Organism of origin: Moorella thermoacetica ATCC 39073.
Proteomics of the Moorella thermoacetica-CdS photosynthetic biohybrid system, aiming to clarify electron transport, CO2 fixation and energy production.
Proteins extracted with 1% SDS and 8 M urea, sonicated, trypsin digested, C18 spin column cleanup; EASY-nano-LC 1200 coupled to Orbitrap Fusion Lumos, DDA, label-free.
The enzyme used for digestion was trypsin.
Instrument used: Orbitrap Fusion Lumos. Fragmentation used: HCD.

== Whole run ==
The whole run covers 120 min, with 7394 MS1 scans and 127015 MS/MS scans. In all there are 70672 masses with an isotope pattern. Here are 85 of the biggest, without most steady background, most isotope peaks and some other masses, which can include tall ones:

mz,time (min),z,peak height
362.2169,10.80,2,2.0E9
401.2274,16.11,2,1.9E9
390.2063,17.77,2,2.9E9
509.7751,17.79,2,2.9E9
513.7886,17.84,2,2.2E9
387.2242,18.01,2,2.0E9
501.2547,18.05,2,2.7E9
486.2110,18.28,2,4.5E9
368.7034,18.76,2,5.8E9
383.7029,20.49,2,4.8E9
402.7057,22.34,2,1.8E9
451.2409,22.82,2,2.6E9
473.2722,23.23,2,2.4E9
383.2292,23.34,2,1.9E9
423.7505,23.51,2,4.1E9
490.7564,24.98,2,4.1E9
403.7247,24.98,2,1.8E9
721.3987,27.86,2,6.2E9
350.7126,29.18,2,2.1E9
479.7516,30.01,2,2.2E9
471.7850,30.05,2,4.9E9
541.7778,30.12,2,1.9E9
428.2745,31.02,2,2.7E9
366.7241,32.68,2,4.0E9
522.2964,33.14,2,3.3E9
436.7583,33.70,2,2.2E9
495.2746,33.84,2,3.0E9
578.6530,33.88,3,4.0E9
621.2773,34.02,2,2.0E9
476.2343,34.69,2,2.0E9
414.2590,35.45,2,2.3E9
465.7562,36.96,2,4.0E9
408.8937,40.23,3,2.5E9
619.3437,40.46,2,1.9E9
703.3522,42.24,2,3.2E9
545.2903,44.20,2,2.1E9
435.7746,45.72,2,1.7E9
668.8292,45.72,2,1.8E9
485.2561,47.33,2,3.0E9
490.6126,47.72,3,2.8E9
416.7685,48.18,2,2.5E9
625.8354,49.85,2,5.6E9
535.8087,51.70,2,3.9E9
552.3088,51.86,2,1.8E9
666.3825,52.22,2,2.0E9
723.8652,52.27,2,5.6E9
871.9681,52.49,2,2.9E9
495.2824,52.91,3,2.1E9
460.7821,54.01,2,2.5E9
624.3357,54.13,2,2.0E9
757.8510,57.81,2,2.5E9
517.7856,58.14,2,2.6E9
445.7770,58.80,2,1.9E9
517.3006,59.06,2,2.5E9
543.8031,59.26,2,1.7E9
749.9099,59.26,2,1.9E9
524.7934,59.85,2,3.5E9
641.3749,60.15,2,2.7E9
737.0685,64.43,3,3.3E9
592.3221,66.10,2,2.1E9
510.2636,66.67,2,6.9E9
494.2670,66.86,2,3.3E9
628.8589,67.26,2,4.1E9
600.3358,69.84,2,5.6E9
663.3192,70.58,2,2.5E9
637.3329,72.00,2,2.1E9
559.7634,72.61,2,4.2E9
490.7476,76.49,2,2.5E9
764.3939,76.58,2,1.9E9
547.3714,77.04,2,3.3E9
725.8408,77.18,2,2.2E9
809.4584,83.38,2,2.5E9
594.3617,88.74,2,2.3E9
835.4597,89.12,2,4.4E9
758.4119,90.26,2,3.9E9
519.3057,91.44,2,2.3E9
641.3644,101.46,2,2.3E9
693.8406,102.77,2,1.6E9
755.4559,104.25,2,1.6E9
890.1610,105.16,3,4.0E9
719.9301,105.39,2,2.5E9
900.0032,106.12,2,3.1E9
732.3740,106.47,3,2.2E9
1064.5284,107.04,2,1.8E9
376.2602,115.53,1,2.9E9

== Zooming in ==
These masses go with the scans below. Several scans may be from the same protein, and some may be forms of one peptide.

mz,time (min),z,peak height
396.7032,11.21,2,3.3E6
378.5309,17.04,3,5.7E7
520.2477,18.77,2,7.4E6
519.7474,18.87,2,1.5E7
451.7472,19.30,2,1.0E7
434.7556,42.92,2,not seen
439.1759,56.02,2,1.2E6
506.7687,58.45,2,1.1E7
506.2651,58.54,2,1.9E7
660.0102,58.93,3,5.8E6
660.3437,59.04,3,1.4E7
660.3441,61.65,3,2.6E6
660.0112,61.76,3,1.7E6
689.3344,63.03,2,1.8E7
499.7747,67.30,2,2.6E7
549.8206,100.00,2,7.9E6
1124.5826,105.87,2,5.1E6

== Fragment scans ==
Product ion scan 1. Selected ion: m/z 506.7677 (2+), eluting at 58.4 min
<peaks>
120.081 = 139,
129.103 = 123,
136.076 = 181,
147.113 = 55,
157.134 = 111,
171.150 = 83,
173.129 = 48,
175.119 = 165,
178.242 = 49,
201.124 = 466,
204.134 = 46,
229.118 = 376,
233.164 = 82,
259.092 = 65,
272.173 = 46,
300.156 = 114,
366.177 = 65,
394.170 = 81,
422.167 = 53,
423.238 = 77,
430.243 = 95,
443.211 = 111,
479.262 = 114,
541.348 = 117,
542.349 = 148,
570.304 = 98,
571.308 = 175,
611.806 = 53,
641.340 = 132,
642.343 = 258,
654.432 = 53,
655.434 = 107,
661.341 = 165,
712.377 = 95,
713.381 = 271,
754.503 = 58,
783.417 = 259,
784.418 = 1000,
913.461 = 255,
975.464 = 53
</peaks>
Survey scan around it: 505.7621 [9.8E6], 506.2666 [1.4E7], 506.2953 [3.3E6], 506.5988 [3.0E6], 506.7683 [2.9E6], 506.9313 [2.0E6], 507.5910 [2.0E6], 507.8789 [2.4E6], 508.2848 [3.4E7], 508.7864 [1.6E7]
Putative peptide: VEAAAFFTR at M+1
How sure: 0.99
Peak identities:
784.418 → y7 iso1
201.124 → a2
229.118 → b2
713.381 → y6 iso1
783.417 → y7
642.343 → y5 iso1
571.308 → y4 iso1
175.119 → y1
120.081 → immonium F
641.340 → y5
300.156 → b3
570.304 → y4
712.377 → y6
423.238 → y3

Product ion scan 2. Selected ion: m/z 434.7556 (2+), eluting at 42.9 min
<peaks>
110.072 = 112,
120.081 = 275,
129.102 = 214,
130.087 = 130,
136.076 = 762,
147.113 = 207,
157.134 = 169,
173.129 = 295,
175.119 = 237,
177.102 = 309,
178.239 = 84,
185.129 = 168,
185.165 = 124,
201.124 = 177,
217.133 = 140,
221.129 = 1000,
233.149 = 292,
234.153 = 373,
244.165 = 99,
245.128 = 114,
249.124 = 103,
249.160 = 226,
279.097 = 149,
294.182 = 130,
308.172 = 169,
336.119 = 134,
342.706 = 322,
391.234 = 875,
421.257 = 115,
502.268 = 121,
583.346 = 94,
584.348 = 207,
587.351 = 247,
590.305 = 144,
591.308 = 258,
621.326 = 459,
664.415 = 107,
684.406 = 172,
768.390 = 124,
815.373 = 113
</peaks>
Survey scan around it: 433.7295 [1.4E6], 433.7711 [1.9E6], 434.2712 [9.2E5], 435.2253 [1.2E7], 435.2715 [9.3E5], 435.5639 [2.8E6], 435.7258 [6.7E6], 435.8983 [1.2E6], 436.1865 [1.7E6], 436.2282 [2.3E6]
Putative peptide: GFGIHLPK
How sure: 0.80
Alternatives: ISYLFPK at M+1, probability 0.05; other, probability 0.15
Peak identities under the best match:
177.102 → a2
120.081 → immonium F
129.102 → y1-H2O
147.113 → y1
130.087 → y1-NH3
110.072 → immonium H
664.415 → y6
244.165 → y2

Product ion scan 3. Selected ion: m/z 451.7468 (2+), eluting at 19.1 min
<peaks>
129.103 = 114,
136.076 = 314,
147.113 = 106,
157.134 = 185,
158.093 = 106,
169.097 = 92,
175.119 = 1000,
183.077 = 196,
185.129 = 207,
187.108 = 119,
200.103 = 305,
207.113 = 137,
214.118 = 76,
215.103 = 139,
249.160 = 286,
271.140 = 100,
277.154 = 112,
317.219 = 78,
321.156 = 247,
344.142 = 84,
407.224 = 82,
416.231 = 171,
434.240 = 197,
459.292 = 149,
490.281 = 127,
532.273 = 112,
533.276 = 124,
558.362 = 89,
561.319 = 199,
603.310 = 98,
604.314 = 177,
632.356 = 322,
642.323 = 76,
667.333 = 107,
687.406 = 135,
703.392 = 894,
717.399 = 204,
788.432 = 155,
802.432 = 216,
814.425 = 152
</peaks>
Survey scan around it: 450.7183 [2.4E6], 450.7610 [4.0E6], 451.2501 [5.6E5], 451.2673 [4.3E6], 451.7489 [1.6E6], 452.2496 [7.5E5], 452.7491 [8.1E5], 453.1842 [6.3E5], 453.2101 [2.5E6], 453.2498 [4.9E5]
Putative peptide: AQAAAIMAR
How sure: 0.99
Peak identities:
175.119 → y1
703.392 → y7
632.356 → y6
200.103 → b2
185.129 → internal AI
561.319 → y5
183.077 → b2-NH3
157.134 → internal AI-CO
416.231 → y8++
814.425 → y8-NH3
490.281 → y4
158.093 → y1-NH3
271.140 → b3
214.118 → internal AAA

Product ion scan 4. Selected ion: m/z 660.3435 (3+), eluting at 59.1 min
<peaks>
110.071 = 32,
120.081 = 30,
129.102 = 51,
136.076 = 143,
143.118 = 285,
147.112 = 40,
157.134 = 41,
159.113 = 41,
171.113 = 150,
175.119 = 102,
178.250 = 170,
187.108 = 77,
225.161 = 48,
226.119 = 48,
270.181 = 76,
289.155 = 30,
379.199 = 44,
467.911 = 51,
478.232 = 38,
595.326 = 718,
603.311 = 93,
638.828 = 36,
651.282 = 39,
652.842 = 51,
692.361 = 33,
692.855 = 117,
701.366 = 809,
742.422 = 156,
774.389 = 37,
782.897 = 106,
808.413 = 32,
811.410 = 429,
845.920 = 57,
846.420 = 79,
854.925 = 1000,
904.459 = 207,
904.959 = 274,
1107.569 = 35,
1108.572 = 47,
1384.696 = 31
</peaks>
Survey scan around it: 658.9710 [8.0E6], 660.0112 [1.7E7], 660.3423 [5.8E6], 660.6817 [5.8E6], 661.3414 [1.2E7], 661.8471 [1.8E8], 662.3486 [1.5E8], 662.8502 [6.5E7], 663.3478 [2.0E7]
Putative peptide: GLVSGYPDGSFRPGQVVSR at M+1
How sure: 0.99
Peak identities:
854.925 → y16++
701.366 → y13++
595.326 → y11++
811.410 → y15++
143.118 → a2
904.959 → y17++ iso1
904.459 → y17++
742.422 → y7
171.113 → b2
136.076 → immonium Y
692.855 → y13-NH3++
782.897 → y14++
175.119 → y1
603.311 → y17+++
846.420 → y16-H2O++ iso1
187.108 → internal VS
270.181 → b3
845.920 → y16-H2O++
652.842 → y12++
159.113 → internal VS-CO
774.389 → y14-NH3++
692.361 → y13-H2O++
1384.696 → y13-NH3
120.081 → immonium F

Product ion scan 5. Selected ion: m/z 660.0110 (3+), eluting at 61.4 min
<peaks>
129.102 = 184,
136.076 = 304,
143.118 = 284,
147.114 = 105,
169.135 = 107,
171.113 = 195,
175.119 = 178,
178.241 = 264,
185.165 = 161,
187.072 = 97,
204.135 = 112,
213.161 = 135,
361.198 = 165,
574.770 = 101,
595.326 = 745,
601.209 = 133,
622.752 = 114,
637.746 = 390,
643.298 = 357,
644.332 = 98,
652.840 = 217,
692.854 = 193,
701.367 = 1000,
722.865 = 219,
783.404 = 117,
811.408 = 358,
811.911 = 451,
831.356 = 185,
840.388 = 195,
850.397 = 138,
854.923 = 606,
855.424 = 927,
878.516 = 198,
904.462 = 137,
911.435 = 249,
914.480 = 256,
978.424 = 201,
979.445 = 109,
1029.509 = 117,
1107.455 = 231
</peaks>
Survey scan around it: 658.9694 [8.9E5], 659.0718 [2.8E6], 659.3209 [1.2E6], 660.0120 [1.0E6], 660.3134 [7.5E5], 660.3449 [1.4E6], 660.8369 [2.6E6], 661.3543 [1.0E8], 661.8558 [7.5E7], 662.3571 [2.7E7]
Putative peptide: GLVSGYPDGSFRPGQVVSR
How sure: 0.90
Peak identities:
701.367 → y13++
855.424 → y16++ iso1
595.326 → y11++
854.923 → y16++
811.911 → y15++ iso1
811.408 → y15++
136.076 → immonium Y
143.118 → a2
652.840 → y12++
171.113 → b2
692.854 → y13-NH3++
175.119 → y1
185.165 → internal LV-CO
904.462 → y17++
213.161 → internal LV
644.332 → y12-NH3++

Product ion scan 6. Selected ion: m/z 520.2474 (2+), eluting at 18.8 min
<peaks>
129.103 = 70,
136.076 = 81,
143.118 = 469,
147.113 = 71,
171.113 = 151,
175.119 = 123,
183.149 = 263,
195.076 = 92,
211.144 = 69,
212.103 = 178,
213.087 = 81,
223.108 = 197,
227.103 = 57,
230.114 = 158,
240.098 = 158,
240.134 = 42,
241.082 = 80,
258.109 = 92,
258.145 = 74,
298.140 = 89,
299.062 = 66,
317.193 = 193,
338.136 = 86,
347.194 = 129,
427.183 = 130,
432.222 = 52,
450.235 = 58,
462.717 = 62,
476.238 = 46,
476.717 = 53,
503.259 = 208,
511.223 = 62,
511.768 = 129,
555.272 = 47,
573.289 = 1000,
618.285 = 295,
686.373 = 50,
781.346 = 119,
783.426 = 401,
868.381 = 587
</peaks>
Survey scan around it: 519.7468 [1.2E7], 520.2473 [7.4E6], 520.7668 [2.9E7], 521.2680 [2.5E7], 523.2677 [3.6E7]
Putative peptide: AVSYDADAAR at M+1
How sure: 0.99
Peak identities:
868.381 → y8
143.118 → a2
618.285 → y6
503.259 → y5
317.193 → y3
171.113 → b2
175.119 → y1
781.346 → y7
258.109 → internal ADA
136.076 → immonium Y
258.145 → b3
432.222 → y4
240.134 → b3-H2O

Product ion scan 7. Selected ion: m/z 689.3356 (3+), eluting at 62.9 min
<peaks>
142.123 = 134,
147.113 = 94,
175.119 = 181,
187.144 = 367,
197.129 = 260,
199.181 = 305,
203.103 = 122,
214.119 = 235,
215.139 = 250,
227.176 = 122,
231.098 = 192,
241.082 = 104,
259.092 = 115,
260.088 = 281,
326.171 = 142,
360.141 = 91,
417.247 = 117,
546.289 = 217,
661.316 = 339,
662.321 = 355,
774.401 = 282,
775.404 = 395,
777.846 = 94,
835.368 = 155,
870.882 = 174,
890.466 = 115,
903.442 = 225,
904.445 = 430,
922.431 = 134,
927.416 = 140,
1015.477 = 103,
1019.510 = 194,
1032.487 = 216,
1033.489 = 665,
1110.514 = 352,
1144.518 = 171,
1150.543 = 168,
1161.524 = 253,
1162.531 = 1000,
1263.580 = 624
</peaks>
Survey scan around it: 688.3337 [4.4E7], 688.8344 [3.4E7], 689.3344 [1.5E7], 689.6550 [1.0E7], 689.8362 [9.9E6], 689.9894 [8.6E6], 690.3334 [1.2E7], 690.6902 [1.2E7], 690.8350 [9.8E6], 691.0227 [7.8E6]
Putative peptide: no confident match
Several fragments fit a peptide of similar m/z: ITEEELDELER, charge 2, m/z 688.33; its peaks: y1 175.119, b2 215.139, y3 417.247, y4 546.289, y5 661.316, y6 774.401, y7 903.442, y8 1032.487, y9 1161.524

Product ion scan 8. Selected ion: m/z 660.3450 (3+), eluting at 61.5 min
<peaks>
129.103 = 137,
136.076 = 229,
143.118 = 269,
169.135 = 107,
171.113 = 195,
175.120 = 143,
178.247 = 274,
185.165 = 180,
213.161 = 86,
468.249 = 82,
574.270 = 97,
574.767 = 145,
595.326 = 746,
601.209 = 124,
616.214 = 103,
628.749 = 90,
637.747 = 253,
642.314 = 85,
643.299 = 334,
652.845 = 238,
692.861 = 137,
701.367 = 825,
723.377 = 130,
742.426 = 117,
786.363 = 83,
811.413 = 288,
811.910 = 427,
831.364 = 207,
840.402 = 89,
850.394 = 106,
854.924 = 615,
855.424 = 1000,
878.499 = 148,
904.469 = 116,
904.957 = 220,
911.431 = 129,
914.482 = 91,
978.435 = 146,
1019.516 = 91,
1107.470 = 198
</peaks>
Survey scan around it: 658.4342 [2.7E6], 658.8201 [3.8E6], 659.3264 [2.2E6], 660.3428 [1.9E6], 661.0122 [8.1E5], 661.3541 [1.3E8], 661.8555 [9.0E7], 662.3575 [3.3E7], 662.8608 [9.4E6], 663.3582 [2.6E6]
Putative peptide: GLVSGYPDGSFRPGQVVSR at M+1
How sure: 0.90
Peak identities:
855.424 → y16++ iso1
701.367 → y13++
595.326 → y11++
854.924 → y16++
811.910 → y15++ iso1
811.413 → y15++
143.118 → a2
652.845 → y12++
136.076 → immonium Y
171.113 → b2
185.165 → internal LV-CO
175.120 → y1
692.861 → y13-NH3++
742.426 → y7
904.469 → y17++
213.161 → internal LV

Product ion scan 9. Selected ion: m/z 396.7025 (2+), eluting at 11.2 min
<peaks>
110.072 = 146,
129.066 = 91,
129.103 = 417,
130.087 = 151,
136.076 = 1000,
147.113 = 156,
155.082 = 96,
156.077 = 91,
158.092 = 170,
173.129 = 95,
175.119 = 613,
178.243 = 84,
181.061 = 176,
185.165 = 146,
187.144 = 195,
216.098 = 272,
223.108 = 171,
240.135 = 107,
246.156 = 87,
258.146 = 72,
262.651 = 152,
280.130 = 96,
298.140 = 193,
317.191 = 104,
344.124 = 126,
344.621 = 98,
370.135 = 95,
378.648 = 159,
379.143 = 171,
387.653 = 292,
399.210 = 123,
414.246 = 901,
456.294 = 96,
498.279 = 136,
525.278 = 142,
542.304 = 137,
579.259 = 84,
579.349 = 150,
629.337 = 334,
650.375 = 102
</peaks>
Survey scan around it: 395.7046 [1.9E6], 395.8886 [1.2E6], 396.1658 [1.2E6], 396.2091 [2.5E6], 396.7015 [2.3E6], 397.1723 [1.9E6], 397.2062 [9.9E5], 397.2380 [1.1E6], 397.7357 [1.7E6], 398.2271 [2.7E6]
Putative peptide: YSQPAAR
How sure: 0.99
Peak identities:
136.076 → immonium Y
414.246 → y4
175.119 → y1
629.337 → y6
216.098 → internal SQ
223.108 → a2
158.092 → y1-NH3
525.278 → y5-NH3
542.304 → y5
240.135 → internal PAA
317.191 → y3
246.156 → y2

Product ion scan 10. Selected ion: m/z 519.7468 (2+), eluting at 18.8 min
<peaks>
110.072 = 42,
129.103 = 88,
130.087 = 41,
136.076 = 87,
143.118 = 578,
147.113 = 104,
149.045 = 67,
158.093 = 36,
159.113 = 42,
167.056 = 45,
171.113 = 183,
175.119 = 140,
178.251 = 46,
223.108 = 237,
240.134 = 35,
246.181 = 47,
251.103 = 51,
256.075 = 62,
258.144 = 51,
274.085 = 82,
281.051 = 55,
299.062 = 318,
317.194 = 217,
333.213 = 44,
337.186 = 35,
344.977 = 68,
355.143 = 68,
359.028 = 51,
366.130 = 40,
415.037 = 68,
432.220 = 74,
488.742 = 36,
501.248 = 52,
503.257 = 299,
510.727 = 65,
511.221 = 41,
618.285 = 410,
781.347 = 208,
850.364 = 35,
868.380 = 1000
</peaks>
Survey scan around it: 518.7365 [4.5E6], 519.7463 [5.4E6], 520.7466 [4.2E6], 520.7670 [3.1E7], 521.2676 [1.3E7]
Putative peptide: AVSYDADAAR
How sure: 0.99
Peak identities:
868.380 → y8
143.118 → a2
618.285 → y6
503.257 → y5
223.108 → internal SY-CO
317.194 → y3
781.347 → y7
171.113 → b2
175.119 → y1
136.076 → immonium Y
432.220 → y4
251.103 → internal SY
258.144 → b3
366.130 → internal SYD
158.093 → y1-NH3
850.364 → y8-H2O
240.134 → b3-H2O

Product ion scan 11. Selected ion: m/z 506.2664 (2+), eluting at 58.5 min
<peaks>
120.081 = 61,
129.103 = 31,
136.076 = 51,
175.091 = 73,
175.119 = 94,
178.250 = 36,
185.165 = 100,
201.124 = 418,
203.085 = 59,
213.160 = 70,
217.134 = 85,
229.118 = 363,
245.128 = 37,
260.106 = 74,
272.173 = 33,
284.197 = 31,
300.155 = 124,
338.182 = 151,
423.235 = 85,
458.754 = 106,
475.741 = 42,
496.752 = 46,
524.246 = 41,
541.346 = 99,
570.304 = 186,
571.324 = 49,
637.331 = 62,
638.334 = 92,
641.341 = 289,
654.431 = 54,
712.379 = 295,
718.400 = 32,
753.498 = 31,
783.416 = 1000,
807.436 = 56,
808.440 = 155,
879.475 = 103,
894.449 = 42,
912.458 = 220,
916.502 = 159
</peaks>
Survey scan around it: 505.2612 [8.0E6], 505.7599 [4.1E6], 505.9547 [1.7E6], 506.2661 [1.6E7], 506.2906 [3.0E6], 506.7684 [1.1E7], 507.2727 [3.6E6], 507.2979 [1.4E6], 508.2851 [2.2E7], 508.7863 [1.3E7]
Putative peptide: VEAAAFFTR
How sure: 0.99
Peak identities:
783.416 → y7
201.124 → a2
229.118 → b2
712.379 → y6
641.341 → y5
912.458 → y8
570.304 → y4
300.155 → b3
175.119 → y1
423.235 → y3
120.081 → immonium F
894.449 → y8-H2O
Further peaks fit a co-eluting peptide: MAGLLADYR, charge 2, m/z 505.26; its peaks: b2 203.085, b3 260.106, y2 338.182, y4 524.246, y5 637.331, y7 807.436

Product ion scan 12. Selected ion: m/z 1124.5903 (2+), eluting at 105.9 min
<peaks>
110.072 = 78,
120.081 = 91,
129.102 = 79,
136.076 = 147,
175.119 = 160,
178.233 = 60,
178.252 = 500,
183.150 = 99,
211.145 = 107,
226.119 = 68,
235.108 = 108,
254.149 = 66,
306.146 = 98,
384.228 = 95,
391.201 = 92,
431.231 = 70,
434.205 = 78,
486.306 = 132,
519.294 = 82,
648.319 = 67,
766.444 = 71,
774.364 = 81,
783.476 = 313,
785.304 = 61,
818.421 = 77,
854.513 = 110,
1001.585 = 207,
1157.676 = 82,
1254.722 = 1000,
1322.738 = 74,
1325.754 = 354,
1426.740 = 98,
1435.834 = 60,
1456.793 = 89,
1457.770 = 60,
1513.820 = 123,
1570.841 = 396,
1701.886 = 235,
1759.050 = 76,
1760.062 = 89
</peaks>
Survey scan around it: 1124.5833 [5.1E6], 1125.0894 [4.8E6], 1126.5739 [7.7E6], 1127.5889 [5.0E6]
Putative peptide: AYAAGLMGGMAPGVFAPLSPLTR
How sure: 0.99
Peak identities:
1254.722 → y12
1570.841 → y16
1325.754 → y13
783.476 → y7
1701.886 → y17
1001.585 → y9
175.119 → y1
136.076 → immonium Y
486.306 → y4
1513.820 → y15
854.513 → y8
235.108 → b2
211.145 → internal PL
183.150 → internal PL-CO
306.146 → b3
120.081 → immonium F
1456.793 → y14
1157.676 → y11
774.364 → b9-H2O
434.205 → b5
766.444 → y7-NH3
226.119 → internal APG
254.149 → internal PGV

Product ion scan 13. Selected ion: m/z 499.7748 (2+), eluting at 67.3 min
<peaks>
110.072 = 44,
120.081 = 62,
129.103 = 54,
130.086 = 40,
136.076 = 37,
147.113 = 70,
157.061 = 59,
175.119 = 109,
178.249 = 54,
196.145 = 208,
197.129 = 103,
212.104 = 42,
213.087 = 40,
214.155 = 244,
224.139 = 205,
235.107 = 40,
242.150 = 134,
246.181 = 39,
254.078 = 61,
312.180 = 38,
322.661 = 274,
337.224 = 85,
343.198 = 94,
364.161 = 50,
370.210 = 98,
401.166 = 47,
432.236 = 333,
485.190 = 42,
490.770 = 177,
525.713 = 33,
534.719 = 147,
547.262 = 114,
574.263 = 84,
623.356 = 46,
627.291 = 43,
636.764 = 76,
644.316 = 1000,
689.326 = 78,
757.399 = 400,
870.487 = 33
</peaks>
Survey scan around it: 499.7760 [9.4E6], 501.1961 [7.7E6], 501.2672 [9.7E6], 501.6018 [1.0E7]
Putative peptide: QIIPDWAR
How sure: 0.99
Peak identities:
644.316 → y5
757.399 → y6
432.236 → y3
322.661 → y5++
214.155 → a2
224.139 → b2-H2O
490.770 → prec-H2O++
242.150 → b2
547.262 → y4
175.119 → y1
337.224 → b3-H2O
627.291 → y5-NH3
213.087 → internal PD
870.487 → y7

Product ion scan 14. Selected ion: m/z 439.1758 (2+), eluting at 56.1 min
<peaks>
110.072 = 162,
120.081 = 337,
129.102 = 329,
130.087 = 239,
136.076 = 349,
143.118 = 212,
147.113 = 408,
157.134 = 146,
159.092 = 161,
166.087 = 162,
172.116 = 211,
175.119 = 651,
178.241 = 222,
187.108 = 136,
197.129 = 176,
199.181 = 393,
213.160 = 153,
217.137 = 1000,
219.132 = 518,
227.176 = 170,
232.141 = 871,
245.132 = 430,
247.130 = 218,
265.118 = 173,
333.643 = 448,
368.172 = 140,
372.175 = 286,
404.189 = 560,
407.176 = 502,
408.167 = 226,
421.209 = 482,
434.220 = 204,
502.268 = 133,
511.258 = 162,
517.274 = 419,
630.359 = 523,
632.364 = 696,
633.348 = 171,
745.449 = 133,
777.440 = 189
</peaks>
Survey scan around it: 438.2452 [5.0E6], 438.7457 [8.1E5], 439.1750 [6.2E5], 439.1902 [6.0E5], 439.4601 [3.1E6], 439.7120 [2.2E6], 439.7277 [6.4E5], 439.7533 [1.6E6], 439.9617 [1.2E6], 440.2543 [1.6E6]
Putative peptide: no peptide assigned

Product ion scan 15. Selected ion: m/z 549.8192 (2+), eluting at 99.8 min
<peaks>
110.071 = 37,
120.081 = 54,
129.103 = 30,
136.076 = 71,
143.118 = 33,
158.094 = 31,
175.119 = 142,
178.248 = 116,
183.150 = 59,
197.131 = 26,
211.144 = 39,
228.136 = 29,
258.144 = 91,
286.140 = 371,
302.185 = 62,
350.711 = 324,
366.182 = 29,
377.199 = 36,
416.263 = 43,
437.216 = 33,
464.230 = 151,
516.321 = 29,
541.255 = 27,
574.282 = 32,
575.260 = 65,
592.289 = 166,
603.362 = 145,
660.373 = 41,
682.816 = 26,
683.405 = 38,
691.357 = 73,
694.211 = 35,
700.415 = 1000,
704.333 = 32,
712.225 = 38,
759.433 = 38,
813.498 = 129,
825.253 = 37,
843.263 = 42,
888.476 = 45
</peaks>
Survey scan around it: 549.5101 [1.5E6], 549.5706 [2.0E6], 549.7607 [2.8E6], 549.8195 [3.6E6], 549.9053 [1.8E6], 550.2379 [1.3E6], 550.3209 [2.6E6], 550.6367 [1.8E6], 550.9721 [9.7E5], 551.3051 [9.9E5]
Putative peptide: DGLLPPIFAR
How sure: 0.90
Peak identities:
700.415 → y6
286.140 → b3
350.711 → y6++
603.362 → y5
175.119 → y1
813.498 → y7
258.144 → a3
302.185 → y5++
183.150 → internal LP-CO
120.081 → immonium F
211.144 → internal LP
158.094 → y1-NH3

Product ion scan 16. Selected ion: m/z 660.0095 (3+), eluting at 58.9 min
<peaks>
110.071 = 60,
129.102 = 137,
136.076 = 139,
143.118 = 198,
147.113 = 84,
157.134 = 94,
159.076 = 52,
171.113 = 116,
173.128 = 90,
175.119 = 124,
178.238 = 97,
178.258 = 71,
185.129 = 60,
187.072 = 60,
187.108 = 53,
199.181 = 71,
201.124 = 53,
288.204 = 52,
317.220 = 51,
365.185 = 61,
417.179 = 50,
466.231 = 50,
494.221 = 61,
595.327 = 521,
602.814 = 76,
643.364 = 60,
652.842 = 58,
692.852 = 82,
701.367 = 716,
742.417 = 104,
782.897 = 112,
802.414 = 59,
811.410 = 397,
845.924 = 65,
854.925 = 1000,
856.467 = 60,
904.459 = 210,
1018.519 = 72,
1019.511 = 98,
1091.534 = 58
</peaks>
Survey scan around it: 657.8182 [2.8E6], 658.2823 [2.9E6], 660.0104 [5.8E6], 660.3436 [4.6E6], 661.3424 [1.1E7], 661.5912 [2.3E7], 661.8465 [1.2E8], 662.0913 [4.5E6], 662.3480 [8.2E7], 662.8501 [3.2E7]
The same precursor as scan 5, but 2 min earlier. Recurring here: scan 5's b2, y1, y11++, y12++, y13++, y15++, y16++ and y17++.
Putative peptide: GLVSGYPDGSFRPGQVVSR
How sure: 0.99
Peak identities:
854.925 → y16++
701.367 → y13++
595.327 → y11++
811.410 → y15++
904.459 → y17++
143.118 → a2
136.076 → immonium Y
175.119 → y1
171.113 → b2
782.897 → y14++
742.417 → y7
692.852 → y13-NH3++
845.924 → y16-H2O++
652.842 → y12++
187.108 → internal VS

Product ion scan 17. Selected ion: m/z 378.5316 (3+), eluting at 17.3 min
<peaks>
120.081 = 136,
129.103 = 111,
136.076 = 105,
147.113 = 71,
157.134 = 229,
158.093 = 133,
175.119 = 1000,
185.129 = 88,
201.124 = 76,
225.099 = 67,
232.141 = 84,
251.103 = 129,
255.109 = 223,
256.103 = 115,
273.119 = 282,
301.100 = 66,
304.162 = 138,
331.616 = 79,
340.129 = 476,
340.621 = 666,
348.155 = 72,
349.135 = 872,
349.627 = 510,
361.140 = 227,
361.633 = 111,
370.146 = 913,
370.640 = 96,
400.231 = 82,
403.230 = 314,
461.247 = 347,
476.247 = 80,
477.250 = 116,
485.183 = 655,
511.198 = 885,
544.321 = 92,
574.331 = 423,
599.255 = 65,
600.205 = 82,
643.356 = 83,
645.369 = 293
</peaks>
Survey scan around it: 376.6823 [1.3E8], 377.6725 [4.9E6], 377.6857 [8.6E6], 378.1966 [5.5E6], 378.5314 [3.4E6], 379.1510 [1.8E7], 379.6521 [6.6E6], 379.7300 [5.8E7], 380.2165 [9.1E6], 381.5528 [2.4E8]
Putative peptide: unknown

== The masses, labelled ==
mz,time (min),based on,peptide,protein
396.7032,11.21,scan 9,YSQPAAR,"Amino acid/polyamine/organocation transporter, APC superfamily (Q2RH60)"
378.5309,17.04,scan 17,unknown,-
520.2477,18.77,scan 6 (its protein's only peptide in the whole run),AVSYDADAAR at M+1,"Amino acid/amide ABC transporter membrane protein 1, HAAT family (Q2RFK6) (rests on one peptide)"
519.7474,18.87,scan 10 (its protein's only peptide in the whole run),AVSYDADAAR,"Amino acid/amide ABC transporter membrane protein 1, HAAT family (Q2RFK6) (rests on one peptide)"
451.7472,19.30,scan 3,AQAAAIMAR,"Peptidase S8 and S53, subtilisin, kexin, sedolisin (Q2RFZ3)"
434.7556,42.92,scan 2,GFGIHLPK (uncertain),"Amino acid/polyamine/organocation transporter, APC superfamily (Q2RH60), if the peptide is right"
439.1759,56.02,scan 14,unknown,-
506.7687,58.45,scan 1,VEAAAFFTR at M+1,"Peptidase S8 and S53, subtilisin, kexin, sedolisin (Q2RFZ3)"
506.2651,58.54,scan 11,VEAAAFFTR,"Peptidase S8 and S53, subtilisin, kexin, sedolisin (Q2RFZ3)"
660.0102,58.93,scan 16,GLVSGYPDGSFRPGQVVSR,"Peptidase S8 and S53, subtilisin, kexin, sedolisin (Q2RFZ3)"
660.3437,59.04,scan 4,GLVSGYPDGSFRPGQVVSR at M+1,"Peptidase S8 and S53, subtilisin, kexin, sedolisin (Q2RFZ3)"
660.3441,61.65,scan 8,GLVSGYPDGSFRPGQVVSR at M+1,"Peptidase S8 and S53, subtilisin, kexin, sedolisin (Q2RFZ3)"
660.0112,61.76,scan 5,GLVSGYPDGSFRPGQVVSR,"Peptidase S8 and S53, subtilisin, kexin, sedolisin (Q2RFZ3)"
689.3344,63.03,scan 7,unknown,-
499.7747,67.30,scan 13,QIIPDWAR,"Peptidase S8 and S53, subtilisin, kexin, sedolisin (Q2RFZ3)"
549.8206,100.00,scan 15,DGLLPPIFAR,"Amino acid/polyamine/organocation transporter, APC superfamily (Q2RH60)"
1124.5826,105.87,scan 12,AYAAGLMGGMAPGVFAPLSPLTR,"Peptidase S8 and S53, subtilisin, kexin, sedolisin (Q2RFZ3)"

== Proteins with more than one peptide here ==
- Scans 1, 3, 4, 5, 8, 11, 12, 13 and 16: 5 peptides of Peptidase S8 and S53, subtilisin, kexin, sedolisin (Moth_2364, Q2RFZ3). These scans cover residues 1084-1091, 1101-1128 and 1201-1232 of its 1234 residues.
- Scans 9 and 15: 2 peptides of Amino acid/polyamine/organocation transporter, APC superfamily (Moth_1930, Q2RH60). These scans cover residues 334-343 and 398-404 of its 463 residues. Scan 2 may belong here too.